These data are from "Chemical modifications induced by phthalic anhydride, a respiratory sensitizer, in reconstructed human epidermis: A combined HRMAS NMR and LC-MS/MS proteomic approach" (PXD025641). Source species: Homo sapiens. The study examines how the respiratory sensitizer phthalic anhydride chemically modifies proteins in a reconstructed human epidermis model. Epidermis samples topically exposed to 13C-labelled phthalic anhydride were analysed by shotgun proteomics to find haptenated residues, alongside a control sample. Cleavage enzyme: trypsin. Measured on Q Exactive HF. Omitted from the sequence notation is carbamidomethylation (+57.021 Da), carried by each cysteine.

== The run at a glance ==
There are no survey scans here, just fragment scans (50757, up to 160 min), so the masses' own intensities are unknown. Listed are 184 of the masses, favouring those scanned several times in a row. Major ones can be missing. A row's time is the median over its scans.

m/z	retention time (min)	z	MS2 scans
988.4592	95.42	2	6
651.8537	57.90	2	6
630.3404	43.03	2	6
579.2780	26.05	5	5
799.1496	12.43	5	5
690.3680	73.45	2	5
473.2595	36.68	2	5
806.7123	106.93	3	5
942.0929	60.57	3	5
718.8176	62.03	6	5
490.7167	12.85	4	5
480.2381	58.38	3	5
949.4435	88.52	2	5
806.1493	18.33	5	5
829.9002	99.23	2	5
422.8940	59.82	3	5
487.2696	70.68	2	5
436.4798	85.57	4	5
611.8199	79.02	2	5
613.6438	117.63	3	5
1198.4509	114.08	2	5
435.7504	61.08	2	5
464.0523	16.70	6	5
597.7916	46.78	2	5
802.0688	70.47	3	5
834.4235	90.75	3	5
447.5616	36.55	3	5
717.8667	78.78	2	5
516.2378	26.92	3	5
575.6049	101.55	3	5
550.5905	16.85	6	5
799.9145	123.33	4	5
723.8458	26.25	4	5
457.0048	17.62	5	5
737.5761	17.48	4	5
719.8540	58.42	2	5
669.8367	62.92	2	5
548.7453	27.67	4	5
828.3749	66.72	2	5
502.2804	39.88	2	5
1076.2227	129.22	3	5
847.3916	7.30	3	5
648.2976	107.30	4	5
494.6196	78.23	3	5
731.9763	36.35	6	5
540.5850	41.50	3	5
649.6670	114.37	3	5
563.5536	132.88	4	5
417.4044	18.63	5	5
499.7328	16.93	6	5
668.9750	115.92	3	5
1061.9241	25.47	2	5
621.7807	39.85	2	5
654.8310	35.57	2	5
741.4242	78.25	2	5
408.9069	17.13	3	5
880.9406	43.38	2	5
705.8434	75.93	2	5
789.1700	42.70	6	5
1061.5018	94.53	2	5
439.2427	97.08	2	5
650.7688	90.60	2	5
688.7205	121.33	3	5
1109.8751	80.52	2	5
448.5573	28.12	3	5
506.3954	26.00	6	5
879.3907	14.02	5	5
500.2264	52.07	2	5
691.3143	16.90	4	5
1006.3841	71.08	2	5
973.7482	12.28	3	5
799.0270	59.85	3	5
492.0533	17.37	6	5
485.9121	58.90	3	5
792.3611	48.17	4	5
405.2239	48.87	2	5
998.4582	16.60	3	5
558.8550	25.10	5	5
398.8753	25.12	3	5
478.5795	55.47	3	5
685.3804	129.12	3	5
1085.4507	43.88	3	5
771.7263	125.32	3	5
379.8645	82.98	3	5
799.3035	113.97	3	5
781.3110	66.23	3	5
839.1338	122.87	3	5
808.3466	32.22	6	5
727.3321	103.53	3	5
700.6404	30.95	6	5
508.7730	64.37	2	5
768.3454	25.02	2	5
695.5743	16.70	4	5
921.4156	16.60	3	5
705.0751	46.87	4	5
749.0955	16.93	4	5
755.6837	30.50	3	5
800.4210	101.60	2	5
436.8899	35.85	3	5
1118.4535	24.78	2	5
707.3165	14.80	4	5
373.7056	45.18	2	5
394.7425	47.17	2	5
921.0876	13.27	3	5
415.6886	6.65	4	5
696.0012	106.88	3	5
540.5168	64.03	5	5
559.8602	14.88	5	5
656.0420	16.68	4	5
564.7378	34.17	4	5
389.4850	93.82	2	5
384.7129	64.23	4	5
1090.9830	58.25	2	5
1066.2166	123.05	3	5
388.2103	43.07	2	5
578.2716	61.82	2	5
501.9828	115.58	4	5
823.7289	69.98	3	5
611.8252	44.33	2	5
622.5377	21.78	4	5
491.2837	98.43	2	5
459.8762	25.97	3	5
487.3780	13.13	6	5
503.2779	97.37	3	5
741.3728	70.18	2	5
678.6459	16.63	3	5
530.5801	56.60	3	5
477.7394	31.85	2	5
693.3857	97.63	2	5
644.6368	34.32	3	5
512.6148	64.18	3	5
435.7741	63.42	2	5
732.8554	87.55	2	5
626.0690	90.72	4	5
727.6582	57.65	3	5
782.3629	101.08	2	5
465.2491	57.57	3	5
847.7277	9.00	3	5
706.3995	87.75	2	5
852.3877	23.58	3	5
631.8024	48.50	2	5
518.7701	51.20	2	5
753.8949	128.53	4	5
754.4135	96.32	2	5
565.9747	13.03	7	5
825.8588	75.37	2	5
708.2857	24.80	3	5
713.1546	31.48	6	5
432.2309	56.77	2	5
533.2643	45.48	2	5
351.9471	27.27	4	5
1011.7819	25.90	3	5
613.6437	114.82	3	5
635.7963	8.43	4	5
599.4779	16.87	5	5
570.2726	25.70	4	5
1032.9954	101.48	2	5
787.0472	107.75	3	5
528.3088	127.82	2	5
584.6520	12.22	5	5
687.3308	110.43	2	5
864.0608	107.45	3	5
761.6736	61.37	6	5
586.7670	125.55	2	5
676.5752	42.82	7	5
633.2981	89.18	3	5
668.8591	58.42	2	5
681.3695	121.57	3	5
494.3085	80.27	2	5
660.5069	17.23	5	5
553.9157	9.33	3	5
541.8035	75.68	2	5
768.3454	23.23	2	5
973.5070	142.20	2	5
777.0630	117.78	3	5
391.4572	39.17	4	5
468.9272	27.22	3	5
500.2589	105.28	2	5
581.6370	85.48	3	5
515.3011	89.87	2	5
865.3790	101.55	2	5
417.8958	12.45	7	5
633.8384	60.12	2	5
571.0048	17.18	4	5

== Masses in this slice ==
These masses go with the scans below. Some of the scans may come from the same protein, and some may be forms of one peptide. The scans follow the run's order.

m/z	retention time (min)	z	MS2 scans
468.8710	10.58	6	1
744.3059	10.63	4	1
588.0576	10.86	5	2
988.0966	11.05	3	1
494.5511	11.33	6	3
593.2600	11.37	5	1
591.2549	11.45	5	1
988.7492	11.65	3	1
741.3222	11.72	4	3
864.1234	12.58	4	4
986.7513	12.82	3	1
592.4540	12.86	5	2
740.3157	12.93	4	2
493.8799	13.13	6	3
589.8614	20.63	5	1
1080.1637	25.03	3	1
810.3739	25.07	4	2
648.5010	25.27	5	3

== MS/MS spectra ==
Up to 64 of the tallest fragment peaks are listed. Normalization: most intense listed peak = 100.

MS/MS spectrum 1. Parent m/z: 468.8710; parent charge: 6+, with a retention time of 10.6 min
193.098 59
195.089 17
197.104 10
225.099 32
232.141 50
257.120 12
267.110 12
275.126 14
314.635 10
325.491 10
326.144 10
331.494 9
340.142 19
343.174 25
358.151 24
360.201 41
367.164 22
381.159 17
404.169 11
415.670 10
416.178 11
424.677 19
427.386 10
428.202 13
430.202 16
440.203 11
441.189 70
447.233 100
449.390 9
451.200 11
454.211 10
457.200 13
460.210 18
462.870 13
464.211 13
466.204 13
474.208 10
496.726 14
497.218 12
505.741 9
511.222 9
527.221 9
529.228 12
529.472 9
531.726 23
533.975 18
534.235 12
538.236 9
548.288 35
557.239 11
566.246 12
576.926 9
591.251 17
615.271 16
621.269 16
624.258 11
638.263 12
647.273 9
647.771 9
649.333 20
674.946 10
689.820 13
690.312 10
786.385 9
Explained peaks:
mz,ion
193.098,a_2
195.089,int(GH)
197.104,int(HS-CO)
225.099,int(HS)
232.141,y_2
267.110,int(HE)
275.126,int(HH)
340.142,b_3-H2O
343.174,y_3-NH3
358.151,b_3
360.201,y_3
381.159,b_6^2
404.169,int(HHE)
415.670,b_7-H2O^2
424.677,b_7^2
428.202,y_8-H2O^2
430.202,y_4-NH3
447.233,y_4
460.210,y_13^3
474.208,b_8^2
505.741,y_9^2
531.726,b_9^2
548.288,y_5
621.269,y_18^3
624.258,b_5
638.263,b_12-H2O^2
647.273,b_12^2
647.771,b_12^2 M+1
649.333,y_6
674.946,b_19^3
689.820,y_13^2
786.385,y_7
Sequence: GYHHEHSVDSSGHSGSHHSHTTSQGR - firm, 99%
Source protein: Filaggrin (FLG, P20930)

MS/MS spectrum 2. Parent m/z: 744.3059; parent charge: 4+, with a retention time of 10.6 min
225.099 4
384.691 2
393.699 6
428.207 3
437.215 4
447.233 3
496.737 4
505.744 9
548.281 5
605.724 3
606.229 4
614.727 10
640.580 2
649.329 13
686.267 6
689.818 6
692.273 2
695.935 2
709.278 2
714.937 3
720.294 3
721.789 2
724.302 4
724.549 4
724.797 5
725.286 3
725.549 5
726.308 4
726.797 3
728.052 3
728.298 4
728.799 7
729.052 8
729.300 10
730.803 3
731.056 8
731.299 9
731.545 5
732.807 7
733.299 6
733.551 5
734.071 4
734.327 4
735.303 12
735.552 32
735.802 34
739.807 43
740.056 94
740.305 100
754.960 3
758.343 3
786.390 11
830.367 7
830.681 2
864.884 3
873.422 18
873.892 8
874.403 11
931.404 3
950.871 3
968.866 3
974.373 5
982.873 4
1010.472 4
Explained peaks:
mz,ion
225.099,int(HS)
384.691,y_7-H2O^2
393.699,y_7^2
428.207,y_8-H2O^2
437.215,y_8^2
447.233,y_4
496.737,y_9-H2O^2
505.744,y_9^2
548.281,y_5
605.724,b_10-H2O^2
606.229,b_10-H2O^2 M+1
614.727,b_10^2
649.329,y_6
689.818,y_13^2
739.807,prec-H2O^4
740.056,prec-NH3^4
740.305,prec-NH3^4 M+1
758.343,y_14^2
786.390,y_7
830.367,y_16^2
864.884,y_17-H2O^2
873.422,y_8
873.892,y_17^2
931.404,y_18^2
982.873,b_18^2
1010.472,y_9
Sequence: QGYHHEHSVDSSGHSGSHHSHTTSQGR with a calcium ion in place of two protons (+37.947 Da); the site is not settled - tentative, 40% or none of these - tentative, 60%
Source protein: Filaggrin (FLG, P20930), if the peptide is right

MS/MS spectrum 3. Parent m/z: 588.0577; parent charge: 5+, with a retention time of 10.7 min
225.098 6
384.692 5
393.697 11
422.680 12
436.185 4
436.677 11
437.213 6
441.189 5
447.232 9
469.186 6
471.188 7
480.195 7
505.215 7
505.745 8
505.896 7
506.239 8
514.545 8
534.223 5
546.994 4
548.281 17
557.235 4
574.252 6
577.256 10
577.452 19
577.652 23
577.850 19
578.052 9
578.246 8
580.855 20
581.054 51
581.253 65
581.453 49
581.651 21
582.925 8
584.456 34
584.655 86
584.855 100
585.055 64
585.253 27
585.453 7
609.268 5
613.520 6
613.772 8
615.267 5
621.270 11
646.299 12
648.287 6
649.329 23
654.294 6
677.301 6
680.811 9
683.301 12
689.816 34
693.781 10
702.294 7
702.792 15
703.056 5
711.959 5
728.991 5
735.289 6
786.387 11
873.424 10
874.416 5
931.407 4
Relative to scan 1, the neutral mass is about 128.07 Da heavier. Shared peaks include scan 1's y_4, y_5, y_6, y_7, y_9^2, y_13^2 and y_18^3.
Explained peaks:
mz,ion
384.692,y_7-H2O^2
393.697,y_7^2
436.185,b_7-H2O^2
436.677,b_7-NH3^2
437.213,y_8^2
447.232,y_4
469.186,b_4-NH3
480.195,b_8-NH3^2
505.745,y_9^2
505.896,y_14^3
548.281,y_5
582.925,y_17^3
584.456,prec-H2O^5
584.655,prec-NH3^5
584.855,prec-NH3^5 M+1
585.055,prec-NH3^5 M+2
585.253,prec-NH3^5 M+3
621.270,y_18^3
646.299,y_12^2
649.329,y_6
654.294,y_19^3
680.811,y_13-H2O^2
683.301,y_20^3
689.816,y_13^2
702.294,b_13-H2O^2
702.792,b_13-NH3^2
728.991,y_21^3
735.289,b_6-NH3
786.387,y_7
873.424,y_8
931.407,y_18^2
Sequence: QGYHHEHSVDSSGHSGSHHSHTTSQGR - firm, 99%
Source protein: Filaggrin (FLG, P20930)

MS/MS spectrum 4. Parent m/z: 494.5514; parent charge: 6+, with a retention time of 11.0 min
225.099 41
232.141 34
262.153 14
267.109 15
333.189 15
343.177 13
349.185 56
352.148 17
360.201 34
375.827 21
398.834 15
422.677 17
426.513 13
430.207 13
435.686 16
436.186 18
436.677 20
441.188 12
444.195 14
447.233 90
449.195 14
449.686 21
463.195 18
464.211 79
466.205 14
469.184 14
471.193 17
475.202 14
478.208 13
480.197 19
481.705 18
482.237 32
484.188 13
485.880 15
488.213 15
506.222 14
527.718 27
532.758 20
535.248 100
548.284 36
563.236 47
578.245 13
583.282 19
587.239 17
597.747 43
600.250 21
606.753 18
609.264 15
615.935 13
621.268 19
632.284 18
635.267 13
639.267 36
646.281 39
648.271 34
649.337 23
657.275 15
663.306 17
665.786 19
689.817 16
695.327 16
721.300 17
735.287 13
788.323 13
Explained peaks: -
Sequence: unknown

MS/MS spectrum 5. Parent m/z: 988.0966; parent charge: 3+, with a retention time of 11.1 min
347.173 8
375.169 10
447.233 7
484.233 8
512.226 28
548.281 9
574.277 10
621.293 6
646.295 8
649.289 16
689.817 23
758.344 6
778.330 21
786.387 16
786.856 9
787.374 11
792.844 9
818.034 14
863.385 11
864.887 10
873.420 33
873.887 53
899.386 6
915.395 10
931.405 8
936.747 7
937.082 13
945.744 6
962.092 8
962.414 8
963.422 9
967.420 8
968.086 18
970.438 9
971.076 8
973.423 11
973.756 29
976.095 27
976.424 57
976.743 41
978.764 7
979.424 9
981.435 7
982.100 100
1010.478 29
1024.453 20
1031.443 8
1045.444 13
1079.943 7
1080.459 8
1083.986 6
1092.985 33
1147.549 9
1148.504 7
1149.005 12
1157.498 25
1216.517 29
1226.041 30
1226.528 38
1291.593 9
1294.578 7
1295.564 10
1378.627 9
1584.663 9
Compared with scan 3, this peptide measures about 26.02 Da heavier. The peaks in common include that scan's y_4, y_5, y_7, y_8, y_12^2, y_13^2 and y_18^2.
Explained peaks:
mz,ion
347.173,a_3
375.169,b_3
447.233,y_4
484.233,a_4
512.226,b_4
548.281,y_5
574.277,y_10^2
621.293,a_5
646.295,y_12^2
649.289,b_5
689.817,y_13^2
758.344,y_14^2
778.330,b_6
786.387,y_7
786.856,y_15^2
792.844,b_14^2
863.385,y_24^3
864.887,y_17-H2O^2
873.420,y_8
873.887,y_17^2
899.386,b_17-H2O^2
915.395,b_7
931.405,y_18^2
936.747,y_26^3
937.082,y_26^3 M+1
982.100,prec-H2O^3
1010.478,y_9
1024.453,y_20^2
1045.444,b_19^2
1079.943,b_20-H2O^2
1083.986,y_21-H2O^2
1092.985,y_21^2
1147.549,y_10
1148.504,y_22-H2O^2
1149.005,y_22-NH3^2
1157.498,b_21^2
1216.517,b_10
1226.041,y_23^2
1291.593,y_12
1294.578,y_24^2
1378.627,y_13
1584.663,b_14
Sequence: (+26)-QGYHHEHSVDSSGHSGSHHSHTTSQGR - good, 90%
Source protein: Filaggrin (FLG, P20930)

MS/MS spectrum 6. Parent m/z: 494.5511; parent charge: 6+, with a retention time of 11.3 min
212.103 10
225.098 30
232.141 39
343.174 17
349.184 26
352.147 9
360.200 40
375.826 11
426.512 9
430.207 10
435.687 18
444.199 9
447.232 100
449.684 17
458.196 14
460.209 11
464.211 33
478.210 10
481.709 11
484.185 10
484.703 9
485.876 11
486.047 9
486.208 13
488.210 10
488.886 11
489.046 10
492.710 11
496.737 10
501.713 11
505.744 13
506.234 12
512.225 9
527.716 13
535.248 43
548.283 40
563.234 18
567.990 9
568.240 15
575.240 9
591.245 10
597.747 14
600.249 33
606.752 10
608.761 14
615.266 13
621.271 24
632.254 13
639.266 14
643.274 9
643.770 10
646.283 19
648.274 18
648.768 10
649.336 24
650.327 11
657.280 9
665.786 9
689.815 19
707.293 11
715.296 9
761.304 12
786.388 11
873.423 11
The same neutral mass as scan 5, in a different charge state and at about the same time. The peaks in common include that scan's b_4, y_4, y_5, y_7, y_8 and y_13^2.
Explained peaks:
mz,ion
212.103,b_2
225.098,int(HS)
232.141,y_2
343.174,y_3-NH3
360.200,y_3
430.207,y_4-NH3
447.232,y_4
449.684,b_7-NH3^2
458.196,b_7^2
460.209,y_13^3
492.710,b_8-H2O^2
496.737,y_9-H2O^2
501.713,b_8^2
505.744,y_9^2
512.225,b_4
548.283,y_5
600.249,b_10-NH3^2
608.761,b_10^2
621.271,y_18^3
632.254,b_5-NH3
643.274,b_11-H2O^2
643.770,b_11-NH3^2
689.815,y_13^2
715.296,b_13-H2O^2
761.304,b_6-NH3
786.388,y_7
873.423,y_8
Sequence: (+26)-QGYHHEHSVDSSGHSGSHHSHTTSQGR - good, 90%
Source protein: Filaggrin (FLG, P20930)

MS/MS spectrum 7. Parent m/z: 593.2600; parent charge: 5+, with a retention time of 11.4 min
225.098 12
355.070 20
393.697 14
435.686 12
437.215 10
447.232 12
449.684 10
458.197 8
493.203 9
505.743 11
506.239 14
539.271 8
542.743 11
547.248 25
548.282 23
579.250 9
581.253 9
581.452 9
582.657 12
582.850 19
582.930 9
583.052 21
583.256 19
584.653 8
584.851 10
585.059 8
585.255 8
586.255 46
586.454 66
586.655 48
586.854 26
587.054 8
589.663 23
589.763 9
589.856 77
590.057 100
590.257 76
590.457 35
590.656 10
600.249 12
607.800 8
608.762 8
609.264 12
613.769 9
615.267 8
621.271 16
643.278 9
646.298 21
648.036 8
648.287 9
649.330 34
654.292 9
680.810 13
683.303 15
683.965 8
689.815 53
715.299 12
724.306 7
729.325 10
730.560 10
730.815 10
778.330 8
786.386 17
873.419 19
Same neutral mass as scan 6, in a different charge state and at about the same time. Recurring here: scan 6's b_10^2, y_4, y_5, y_7, y_8, y_9^2, y_13^2 and y_18^3.
Explained peaks:
mz,ion
225.098,int(HS)
393.697,y_7^2
437.215,y_8^2
447.232,y_4
449.684,b_7-NH3^2
458.197,b_7^2
493.203,b_8-NH3^2
505.743,y_9^2
548.282,y_5
582.930,y_17^3
589.663,prec-H2O^5
589.856,prec-NH3^5
590.057,prec-NH3^5 M+1
590.257,prec-NH3^5 M+2
590.457,prec-NH3^5 M+3
600.249,b_10-NH3^2
608.762,b_10^2
609.264,b_10^2 M+1
621.271,y_18^3
643.278,b_11-H2O^2
646.298,y_12^2
649.330,y_6
654.292,y_19^3
680.810,y_13-H2O^2
683.303,y_20^3
689.815,y_13^2
715.299,b_13-H2O^2
724.306,b_13^2
778.330,b_6
786.386,y_7
873.419,y_8
Sequence: (+26)-QGYHHEHSVDSSGHSGSHHSHTTSQGR - fair, 80% or none of these - speculative, 20%
Source protein: Filaggrin (FLG, P20930), if the peptide is right

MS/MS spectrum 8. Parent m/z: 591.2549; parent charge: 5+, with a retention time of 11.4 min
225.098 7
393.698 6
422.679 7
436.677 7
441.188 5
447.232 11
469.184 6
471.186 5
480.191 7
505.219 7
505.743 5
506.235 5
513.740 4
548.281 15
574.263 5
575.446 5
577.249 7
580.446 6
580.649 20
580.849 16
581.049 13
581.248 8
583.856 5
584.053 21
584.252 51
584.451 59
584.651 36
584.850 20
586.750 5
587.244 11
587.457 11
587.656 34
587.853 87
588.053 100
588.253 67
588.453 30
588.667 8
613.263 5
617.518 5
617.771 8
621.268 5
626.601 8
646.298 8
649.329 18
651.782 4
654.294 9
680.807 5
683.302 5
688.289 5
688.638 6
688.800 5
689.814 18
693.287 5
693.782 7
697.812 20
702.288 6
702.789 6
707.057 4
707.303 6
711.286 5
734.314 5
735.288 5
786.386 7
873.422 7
Explained peaks:
mz,ion
225.098,int(HS)
393.698,y_7^2
436.677,b_7-NH3^2
447.232,y_4
469.184,b_4-NH3
480.191,b_8-NH3^2
505.743,y_9^2
548.281,y_5
574.263,y_10^2
586.750,b_10-H2O^2
587.244,b_10-NH3^2
587.656,prec-H2O^5
587.853,prec-NH3^5
588.053,prec-NH3^5 M+1
588.253,y_17^3
626.601,y_18^3
646.298,y_12^2
649.329,y_6
680.807,y_13-H2O^2
688.638,y_20^3
689.814,y_13^2
702.288,b_13-H2O^2
702.789,b_13-NH3^2
711.286,b_13^2
734.314,y_21^3
735.288,b_6-NH3
786.386,y_7
873.422,y_8
Sequence: QGYHHEHSVDSSGH(ox)SGSHHSHTTSQGR - speculative, 20% or QGYHHEH(ox)SVDSSGHSGSHHSHTTSQGR - speculative, 15% or QGYHHEHSVDSSGHSGSHH(ox)SHTTSQGR - speculative, 10% or QGYHHEHSVDSSGHSGSH(ox)HSHTTSQGR - speculative, 10% or none of these - tentative, 45%
Source protein: Filaggrin (FLG, P20930), if the peptide is right

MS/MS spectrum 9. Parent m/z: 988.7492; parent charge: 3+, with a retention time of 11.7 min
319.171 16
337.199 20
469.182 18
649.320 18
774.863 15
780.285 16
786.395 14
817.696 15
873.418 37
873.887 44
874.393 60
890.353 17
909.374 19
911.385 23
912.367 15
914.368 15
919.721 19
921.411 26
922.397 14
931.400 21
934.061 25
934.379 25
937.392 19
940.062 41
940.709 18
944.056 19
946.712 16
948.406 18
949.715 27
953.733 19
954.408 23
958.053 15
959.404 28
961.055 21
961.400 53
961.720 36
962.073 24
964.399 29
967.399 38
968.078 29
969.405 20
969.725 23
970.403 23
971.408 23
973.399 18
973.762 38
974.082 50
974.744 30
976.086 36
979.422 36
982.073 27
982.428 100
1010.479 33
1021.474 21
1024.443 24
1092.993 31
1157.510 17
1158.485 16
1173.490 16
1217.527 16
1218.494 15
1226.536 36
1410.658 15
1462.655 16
Explained peaks: -
Sequence: unidentified

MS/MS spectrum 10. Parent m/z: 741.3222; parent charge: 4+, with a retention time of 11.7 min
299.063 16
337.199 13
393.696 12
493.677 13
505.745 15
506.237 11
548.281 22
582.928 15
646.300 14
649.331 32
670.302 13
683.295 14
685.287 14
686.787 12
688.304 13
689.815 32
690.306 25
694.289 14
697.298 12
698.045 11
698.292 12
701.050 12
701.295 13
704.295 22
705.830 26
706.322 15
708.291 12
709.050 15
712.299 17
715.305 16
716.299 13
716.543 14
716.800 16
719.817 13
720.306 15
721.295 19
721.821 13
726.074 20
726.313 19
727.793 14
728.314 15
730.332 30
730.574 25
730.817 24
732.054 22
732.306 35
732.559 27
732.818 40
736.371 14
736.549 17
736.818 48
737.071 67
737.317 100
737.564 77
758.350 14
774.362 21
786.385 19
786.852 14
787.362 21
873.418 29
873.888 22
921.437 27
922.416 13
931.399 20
Same neutral mass and time as scan 5, whose y_7, y_8, y_12^2, y_13^2, y_14^2, y_15^2, y_17^2 and y_18^2 are here too. So this is probably the same peptide, although on its own this scan gives no match.
Explained peaks: -
Sequence: unassigned

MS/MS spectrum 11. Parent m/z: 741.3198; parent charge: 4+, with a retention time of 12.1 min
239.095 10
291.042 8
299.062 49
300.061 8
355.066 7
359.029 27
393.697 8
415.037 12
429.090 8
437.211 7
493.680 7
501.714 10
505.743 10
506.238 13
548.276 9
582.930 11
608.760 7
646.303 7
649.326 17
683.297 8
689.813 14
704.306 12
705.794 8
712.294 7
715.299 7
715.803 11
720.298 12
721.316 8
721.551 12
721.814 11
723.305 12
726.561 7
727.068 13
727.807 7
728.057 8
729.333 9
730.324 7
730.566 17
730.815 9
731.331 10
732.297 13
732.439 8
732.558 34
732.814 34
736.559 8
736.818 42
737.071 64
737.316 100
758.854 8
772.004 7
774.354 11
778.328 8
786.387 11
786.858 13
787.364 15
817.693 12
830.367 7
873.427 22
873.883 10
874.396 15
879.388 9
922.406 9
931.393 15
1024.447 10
Same neutral mass as scan 6, at another charge. The peaks in common include scan 6's b_8^2, b_10^2, y_5, y_7, y_8, y_9^2 and y_13^2.
Explained peaks:
mz,ion
393.697,y_7^2
437.211,y_8^2
501.714,b_8^2
505.743,y_9^2
548.276,y_5
582.930,y_17^3
608.760,b_10^2
646.303,y_12^2
649.326,y_6
683.297,y_20^3
689.813,y_13^2
715.299,b_13-H2O^2
715.803,b_13-NH3^2
736.818,prec-H2O^4
737.071,prec-NH3^4
737.316,prec-NH3^4 M+1
772.004,b_21^3
778.328,b_6
786.387,y_7
786.858,y_15^2
787.364,y_15^2 M+1
817.693,y_23^3
830.367,y_16^2
873.427,y_8
873.883,y_17^2
922.406,y_18-H2O^2
931.393,y_18^2
1024.447,y_20^2
Sequence: (+26)-QGYHHEHSVDSSGHSGSHHSHTTSQGR - fair, 70% or none of these - speculative, 30%
Source protein: Filaggrin (FLG, P20930), if the peptide is right

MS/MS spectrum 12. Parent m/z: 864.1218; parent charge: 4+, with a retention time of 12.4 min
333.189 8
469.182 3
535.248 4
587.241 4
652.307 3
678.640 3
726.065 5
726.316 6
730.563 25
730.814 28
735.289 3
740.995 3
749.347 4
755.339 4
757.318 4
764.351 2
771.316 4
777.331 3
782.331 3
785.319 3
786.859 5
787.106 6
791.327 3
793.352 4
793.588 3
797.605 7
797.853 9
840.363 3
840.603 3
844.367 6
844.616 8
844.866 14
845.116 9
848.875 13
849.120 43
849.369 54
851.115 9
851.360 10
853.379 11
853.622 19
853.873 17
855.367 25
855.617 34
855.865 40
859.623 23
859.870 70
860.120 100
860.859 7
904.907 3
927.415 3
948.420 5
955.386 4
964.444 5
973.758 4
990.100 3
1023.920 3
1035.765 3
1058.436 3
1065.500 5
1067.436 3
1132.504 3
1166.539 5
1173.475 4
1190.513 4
Explained peaks:
mz,ion
333.189,y_3
469.182,b_4-NH3
535.248,y_5
587.241,b_10-NH3^2
652.307,y_12^2
726.316,y_21^3
735.289,b_6-NH3
749.347,y_7
755.339,y_22^3
764.351,y_14^2
771.316,b_14-NH3^2
859.623,prec-H2O^4
859.870,prec-NH3^4
860.120,prec-NH3^4 M+1
904.907,y_17^2
948.420,y_18^2
955.386,b_18-NH3^2
964.444,y_9
973.758,b_27^3
990.100,y_28^3
1023.920,b_19-NH3^2
1035.765,y_29^3
1058.436,b_9-NH3
1065.500,y_10
1067.436,b_20-NH3^2
1132.504,y_22^2
1166.539,y_11
1173.475,b_10-NH3
1190.513,b_10
Sequence: QGYHHEHSVDSSGHSGSHHSHTTSQGR(cit)SDASR - tentative, 40% or none of these - tentative, 60%
Source protein: Filaggrin (FLG, P20930), if the peptide is right

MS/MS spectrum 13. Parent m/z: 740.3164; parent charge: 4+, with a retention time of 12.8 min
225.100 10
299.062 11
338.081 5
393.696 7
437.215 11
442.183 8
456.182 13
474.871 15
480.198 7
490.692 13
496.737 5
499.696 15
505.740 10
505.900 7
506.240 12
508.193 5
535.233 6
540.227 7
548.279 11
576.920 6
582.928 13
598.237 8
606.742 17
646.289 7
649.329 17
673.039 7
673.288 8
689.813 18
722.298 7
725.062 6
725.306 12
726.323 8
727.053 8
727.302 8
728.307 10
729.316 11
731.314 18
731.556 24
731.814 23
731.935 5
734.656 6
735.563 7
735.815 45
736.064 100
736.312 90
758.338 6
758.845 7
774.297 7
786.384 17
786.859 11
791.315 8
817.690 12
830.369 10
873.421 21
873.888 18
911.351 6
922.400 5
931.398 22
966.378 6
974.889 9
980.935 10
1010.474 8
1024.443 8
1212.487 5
Explained peaks: -
Sequence: unidentified

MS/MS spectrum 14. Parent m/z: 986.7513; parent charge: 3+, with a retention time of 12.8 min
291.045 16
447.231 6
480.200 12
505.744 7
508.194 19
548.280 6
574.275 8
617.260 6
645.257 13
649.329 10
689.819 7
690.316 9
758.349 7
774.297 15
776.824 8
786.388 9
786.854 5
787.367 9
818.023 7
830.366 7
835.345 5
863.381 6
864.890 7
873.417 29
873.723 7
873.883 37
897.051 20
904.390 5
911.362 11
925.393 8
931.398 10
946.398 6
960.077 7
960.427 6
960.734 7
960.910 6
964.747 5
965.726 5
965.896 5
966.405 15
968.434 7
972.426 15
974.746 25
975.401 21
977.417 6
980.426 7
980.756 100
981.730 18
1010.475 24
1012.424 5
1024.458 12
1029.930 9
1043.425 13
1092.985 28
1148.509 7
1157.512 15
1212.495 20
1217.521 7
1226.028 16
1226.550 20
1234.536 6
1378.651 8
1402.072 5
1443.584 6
Explained peaks: -
Sequence: unassigned

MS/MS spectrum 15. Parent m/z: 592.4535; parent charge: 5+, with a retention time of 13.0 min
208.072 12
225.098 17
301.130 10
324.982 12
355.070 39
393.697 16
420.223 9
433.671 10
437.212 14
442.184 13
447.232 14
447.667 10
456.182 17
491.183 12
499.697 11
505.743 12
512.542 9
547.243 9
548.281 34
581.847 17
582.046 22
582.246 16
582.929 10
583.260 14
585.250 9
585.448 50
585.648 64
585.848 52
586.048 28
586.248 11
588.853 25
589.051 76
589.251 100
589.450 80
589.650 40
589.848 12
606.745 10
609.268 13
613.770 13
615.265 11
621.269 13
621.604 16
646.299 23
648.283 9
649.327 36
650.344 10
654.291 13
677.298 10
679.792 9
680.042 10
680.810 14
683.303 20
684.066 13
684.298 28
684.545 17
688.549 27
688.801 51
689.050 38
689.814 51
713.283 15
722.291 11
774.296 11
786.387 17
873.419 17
Relative to scan 3, the neutral mass is about 21.98 Da heavier. The peaks in common include that scan's y_8^2, y_9^2, y_12^2, y_13^2, y_17^3, y_18^3, y_19^3 and y_20^3.
Explained peaks:
mz,ion
393.697,y_7^2
437.212,y_8^2
447.232,y_4
447.667,b_7-NH3^2
456.182,b_7^2
491.183,b_8-NH3^2
499.697,b_8^2
505.743,y_9^2
548.281,y_5
582.929,y_17^3
583.260,y_17^3 M+1
588.853,prec-H2O^5
589.051,prec-NH3^5
589.251,prec-NH3^5 M+1
589.450,prec-NH3^5 M+2
589.650,prec-NH3^5 M+3
606.745,b_10^2
621.269,y_18^3
621.604,y_18^3 M+1
646.299,y_12^2
649.327,y_6
654.291,y_19^3
680.810,y_13-H2O^2
683.303,y_20^3
689.814,y_13^2
713.283,b_13-H2O^2
722.291,b_13^2
774.296,b_6
786.387,y_7
873.419,y_8
Sequence: QGYHHEHSVDSSGHSGSHHSHTTSQGR plus a sodium ion in place of a proton (+21.982 Da), site not determined - good, 90%
Source protein: Filaggrin (FLG, P20930)

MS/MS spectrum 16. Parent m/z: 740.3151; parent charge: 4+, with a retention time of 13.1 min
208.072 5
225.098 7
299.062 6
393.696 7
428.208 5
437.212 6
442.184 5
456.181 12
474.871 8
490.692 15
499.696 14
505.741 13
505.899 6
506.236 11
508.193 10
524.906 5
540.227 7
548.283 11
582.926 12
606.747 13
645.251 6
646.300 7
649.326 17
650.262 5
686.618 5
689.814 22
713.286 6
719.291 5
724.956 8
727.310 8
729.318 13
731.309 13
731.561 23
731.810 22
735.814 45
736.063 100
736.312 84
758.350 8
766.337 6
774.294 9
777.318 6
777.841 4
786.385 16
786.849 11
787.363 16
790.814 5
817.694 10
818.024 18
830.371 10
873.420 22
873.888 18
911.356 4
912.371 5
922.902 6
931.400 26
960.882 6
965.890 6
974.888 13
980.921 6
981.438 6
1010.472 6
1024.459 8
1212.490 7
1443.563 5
The same neutral mass and time as scan 15, whose y_7, y_7^2, y_8, y_8^2, y_9^2, y_12^2, y_13^2 and y_17^3 recur. So it is probably the same peptide, though this scan can't settle it alone.
Explained peaks: -
Sequence: unidentified

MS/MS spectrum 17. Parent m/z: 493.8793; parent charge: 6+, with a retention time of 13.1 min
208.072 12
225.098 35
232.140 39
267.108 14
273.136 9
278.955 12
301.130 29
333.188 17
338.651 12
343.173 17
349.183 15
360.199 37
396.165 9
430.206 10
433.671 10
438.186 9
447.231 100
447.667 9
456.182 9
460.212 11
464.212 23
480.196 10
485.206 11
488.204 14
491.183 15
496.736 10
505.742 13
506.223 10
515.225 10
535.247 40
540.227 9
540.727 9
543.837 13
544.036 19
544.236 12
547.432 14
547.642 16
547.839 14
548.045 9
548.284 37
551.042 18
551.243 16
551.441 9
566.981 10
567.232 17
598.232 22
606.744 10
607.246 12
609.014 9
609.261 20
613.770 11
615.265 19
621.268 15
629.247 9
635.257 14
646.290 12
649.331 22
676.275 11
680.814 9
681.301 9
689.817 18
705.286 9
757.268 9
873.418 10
Explained peaks:
mz,ion
225.098,int(HS)
232.140,y_2
273.136,int(YH-CO)
301.130,int(YH)
343.173,y_3-NH3
360.199,y_3
430.206,y_4-NH3
438.186,int(YHH)
447.231,y_4
447.667,b_7-NH3^2
456.182,b_7^2
460.212,y_13^3
491.183,b_8-NH3^2
496.736,y_9-H2O^2
505.742,y_9^2
540.227,b_9-H2O^2
540.727,b_9-H2O^2 M+1
548.284,y_5
598.232,b_10-NH3^2
606.744,b_10^2
607.246,b_10^2 M+1
621.268,y_18^3
649.331,y_6
680.814,y_13-H2O^2
681.301,y_13-NH3^2
689.817,y_13^2
757.268,b_6-NH3
873.418,y_8
Sequence: QGYHHEHSVDSSGHSGSHHSHTTSQGR with a sodium ion in place of a proton (+21.982 Da); the site is not settled - tentative, 40% or none of these - tentative, 60%
Source protein: Filaggrin (FLG, P20930), if the peptide is right

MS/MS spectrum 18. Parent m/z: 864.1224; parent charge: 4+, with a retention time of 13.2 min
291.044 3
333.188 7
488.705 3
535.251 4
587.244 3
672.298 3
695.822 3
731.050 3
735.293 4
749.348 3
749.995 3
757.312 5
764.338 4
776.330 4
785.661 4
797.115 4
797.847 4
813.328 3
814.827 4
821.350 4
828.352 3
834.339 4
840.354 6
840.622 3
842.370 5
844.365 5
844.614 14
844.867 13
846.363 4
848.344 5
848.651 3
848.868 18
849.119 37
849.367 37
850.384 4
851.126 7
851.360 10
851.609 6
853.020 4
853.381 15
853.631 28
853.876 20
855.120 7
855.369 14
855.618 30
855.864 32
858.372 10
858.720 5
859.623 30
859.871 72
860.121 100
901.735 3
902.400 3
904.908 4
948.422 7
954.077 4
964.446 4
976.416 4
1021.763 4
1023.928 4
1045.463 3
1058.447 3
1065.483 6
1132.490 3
Explained peaks:
mz,ion
333.188,y_3
488.705,b_8^2
535.251,y_5
587.244,b_10-NH3^2
695.822,y_13^2
735.293,b_6-NH3
749.348,y_7
764.338,y_14^2
814.827,b_15-NH3^2
859.623,prec-H2O^4
859.871,prec-NH3^4
860.121,prec-NH3^4 M+1
904.908,y_17^2
948.422,y_18^2
964.446,y_9
976.416,b_8
1023.928,b_19-NH3^2
1045.463,y_20^2
1058.447,b_9-NH3
1065.483,y_10
1132.490,y_22^2
Sequence: QGYHHEHSVDSSGHSGSHHSHTTSQGR(cit)SDASR - speculative, 35% or none of these - fair, 65%
Source protein: Filaggrin (FLG, P20930), if the peptide is right

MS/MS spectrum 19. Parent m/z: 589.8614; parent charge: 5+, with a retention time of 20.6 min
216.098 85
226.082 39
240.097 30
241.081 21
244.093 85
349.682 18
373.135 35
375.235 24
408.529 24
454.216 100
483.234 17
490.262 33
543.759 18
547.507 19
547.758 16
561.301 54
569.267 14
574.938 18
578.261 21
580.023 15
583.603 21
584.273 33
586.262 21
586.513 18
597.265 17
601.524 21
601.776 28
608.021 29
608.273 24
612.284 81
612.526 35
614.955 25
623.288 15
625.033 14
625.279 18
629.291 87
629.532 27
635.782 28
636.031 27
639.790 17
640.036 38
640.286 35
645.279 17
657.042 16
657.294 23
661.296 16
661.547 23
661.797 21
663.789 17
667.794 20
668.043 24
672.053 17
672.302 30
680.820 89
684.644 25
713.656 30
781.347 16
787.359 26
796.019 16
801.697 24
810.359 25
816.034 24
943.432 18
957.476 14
Explained peaks:
mz,ion
216.098,a_2
226.082,b_2-H2O
244.093,b_2
349.682,y_6^2
373.135,b_3
375.235,y_3
408.529,y_11^3
454.216,y_12^3
490.262,y_4
543.759,y_10^2
561.301,y_5
583.603,y_16^3
586.262,prec-H2O^5
612.284,y_11^2
629.291,y_17^3
672.302,y_12-NH3^2
680.820,y_12^2
943.432,y_17^2
957.476,y_9
Sequence: NEEQSGDGSRHSGSR(cit)HHEASTHADISR - speculative, 35% or none of these - fair, 65%
Source protein: Filaggrin (FLG, P20930), if the peptide is right

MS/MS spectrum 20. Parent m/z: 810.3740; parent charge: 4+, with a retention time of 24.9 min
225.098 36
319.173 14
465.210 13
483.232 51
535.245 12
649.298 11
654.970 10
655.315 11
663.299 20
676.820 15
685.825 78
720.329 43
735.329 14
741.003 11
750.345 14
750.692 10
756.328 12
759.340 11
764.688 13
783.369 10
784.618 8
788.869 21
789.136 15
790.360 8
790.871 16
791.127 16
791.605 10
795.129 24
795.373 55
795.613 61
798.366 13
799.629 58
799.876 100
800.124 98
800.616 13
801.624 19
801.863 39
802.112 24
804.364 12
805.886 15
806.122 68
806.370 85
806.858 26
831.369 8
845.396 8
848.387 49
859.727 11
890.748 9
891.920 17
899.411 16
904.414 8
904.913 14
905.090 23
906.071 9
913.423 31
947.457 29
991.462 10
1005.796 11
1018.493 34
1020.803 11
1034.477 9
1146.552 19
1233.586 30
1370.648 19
Explained peaks:
mz,ion
225.098,b_2
319.173,y_3
535.245,y_5
676.820,y_13-H2O^2
685.825,y_13^2
720.329,y_7
831.369,y_8-NH3
848.387,y_8
947.457,y_9
1018.493,y_10
1146.552,y_11
1233.586,y_12
1370.648,y_13
Sequence: HSGSRHHEASTHADISRHSQAVQGQSEGSR as its M+2 isotope - good, 90%
Source protein: Filaggrin (FLG, P20930)

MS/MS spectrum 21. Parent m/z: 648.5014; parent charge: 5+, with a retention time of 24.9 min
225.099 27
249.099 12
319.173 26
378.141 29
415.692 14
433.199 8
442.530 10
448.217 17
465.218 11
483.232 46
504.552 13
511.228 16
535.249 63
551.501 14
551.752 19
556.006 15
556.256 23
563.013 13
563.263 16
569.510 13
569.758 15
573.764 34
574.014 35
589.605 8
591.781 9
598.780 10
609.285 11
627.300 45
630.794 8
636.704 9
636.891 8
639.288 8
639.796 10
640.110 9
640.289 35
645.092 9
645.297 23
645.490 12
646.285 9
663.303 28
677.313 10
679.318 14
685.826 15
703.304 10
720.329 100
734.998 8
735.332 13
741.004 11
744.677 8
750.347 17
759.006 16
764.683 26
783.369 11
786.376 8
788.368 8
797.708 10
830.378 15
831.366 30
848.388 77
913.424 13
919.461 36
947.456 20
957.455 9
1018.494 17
Explained peaks:
mz,ion
225.099,b_2
319.173,y_3
415.692,y_8-H2O^2
448.217,y_4
535.249,y_5
646.285,y_6-NH3
663.303,y_6
677.313,y_13-H2O^2
703.304,y_7-NH3
720.329,y_7
830.378,y_8-H2O
831.366,y_8-NH3
848.388,y_8
913.424,y_17-NH3^2
947.456,y_9
957.455,y_18^2
1018.494,y_10
Sequence: HSGSRHHEASTHADISRHSQ(deam)AVQGQSEGSR as its M+1 isotope - fair, 65% or HSGSRHHEASTHADISRHSQAVQGQSEGSR as its M+2 isotope - speculative, 25%
Source protein: Filaggrin (FLG, P20930)

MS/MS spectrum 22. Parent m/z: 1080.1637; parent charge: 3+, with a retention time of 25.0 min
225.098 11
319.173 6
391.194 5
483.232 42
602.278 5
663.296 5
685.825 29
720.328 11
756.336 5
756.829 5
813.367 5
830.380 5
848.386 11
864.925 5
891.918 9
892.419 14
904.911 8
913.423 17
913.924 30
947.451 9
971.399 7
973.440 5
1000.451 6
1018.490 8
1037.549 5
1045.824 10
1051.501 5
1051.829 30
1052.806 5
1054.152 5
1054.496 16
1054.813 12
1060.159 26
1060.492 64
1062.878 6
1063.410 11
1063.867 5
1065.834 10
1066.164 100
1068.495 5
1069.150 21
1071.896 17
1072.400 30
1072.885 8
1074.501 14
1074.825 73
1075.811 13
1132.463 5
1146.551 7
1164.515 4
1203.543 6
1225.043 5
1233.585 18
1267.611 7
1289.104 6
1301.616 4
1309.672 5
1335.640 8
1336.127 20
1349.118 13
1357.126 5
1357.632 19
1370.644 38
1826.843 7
Explained peaks:
mz,ion
225.098,b_2
319.173,y_3
685.825,y_13^2
720.328,y_7
830.380,y_8-H2O
848.386,y_8
947.451,y_9
1018.490,y_10
1146.551,y_11
1233.585,y_12
1370.644,y_13
Sequence: HSGSRHHEASTHADISRHSQAVQGQSEGSR as its M+2 isotope - good, 90%
Source protein: Filaggrin (FLG, P20930)

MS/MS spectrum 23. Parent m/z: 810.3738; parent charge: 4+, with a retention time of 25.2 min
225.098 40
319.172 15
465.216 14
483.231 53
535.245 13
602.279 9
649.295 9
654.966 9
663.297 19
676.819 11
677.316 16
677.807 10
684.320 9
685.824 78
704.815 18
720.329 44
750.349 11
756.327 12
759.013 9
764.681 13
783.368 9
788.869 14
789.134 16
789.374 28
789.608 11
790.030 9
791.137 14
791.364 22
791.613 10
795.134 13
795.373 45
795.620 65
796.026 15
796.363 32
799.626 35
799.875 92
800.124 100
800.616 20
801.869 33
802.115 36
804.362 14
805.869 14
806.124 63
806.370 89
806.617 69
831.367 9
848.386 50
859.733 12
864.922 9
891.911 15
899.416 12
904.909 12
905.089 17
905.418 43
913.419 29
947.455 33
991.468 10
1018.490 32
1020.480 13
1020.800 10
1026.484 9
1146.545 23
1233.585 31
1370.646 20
Explained peaks:
mz,ion
225.098,b_2
319.172,y_3
535.245,y_5
676.819,y_13-H2O^2
677.316,y_13-NH3^2
685.824,y_13^2
720.329,y_7
831.367,y_8-NH3
848.386,y_8
947.455,y_9
1018.490,y_10
1146.545,y_11
1233.585,y_12
1370.646,y_13
Sequence: HSGSRHHEASTHADISRHSQAVQGQSEGSR as its M+2 isotope - good, 90%
Source protein: Filaggrin (FLG, P20930)

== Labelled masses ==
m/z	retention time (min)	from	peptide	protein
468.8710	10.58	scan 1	GYHHEHSVDSSGHSGSHHSHTTSQGR	FLG
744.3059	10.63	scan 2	QGYHHEHSVDSSGHSGSHHSHTTSQGR and a calcium ion in place of two protons (+37.947 Da), position not fixed by the fragments (only a guess)	FLG, if the peptide is right
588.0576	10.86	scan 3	QGYHHEHSVDSSGHSGSHHSHTTSQGR	FLG
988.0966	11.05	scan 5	(+26)-QGYHHEHSVDSSGHSGSHHSHTTSQGR	FLG
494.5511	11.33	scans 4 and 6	(+26)-QGYHHEHSVDSSGHSGSHHSHTTSQGR	FLG
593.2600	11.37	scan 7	(+26)-QGYHHEHSVDSSGHSGSHHSHTTSQGR (uncertain)	FLG, if the peptide is right
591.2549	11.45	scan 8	QGYHHEHSVDSSGH(ox)SGSHHSHTTSQGR (only a guess)	FLG, if the peptide is right
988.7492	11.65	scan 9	no label	-
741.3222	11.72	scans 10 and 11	(+26)-QGYHHEHSVDSSGHSGSHHSHTTSQGR (uncertain)	FLG, if the peptide is right
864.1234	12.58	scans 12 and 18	QGYHHEHSVDSSGHSGSHHSHTTSQGR(cit)SDASR (only a guess)	FLG, if the peptide is right
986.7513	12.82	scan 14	no label	-
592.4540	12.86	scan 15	QGYHHEHSVDSSGHSGSHHSHTTSQGR and a sodium ion in place of a proton (+21.982 Da), position not fixed by the fragments	FLG
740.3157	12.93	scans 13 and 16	no label	-
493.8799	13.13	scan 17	QGYHHEHSVDSSGHSGSHHSHTTSQGR with a sodium ion in place of a proton (+21.982 Da) (unlocalised) (only a guess)	FLG, if the peptide is right
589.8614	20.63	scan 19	NEEQSGDGSRHSGSR(cit)HHEASTHADISR (only a guess)	FLG, if the peptide is right
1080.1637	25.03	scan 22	HSGSRHHEASTHADISRHSQAVQGQSEGSR as its M+2 isotope	FLG
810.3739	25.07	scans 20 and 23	HSGSRHHEASTHADISRHSQAVQGQSEGSR as its M+2 isotope	FLG
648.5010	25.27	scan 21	HSGSRHHEASTHADISRHSQ(deam)AVQGQSEGSR as its M+1 isotope (uncertain)	FLG

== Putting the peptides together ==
- Scans 1, 3, 5, 6, 15, 20, 21, 22 and 23: 3 peptides of Filaggrin (FLG, P20930). These scans cover residues 2798-2824 and 2853-2882 of its 4061 residues. Scans 2, 7, 8, 11, 12, 17, 18 and 19 may belong here too.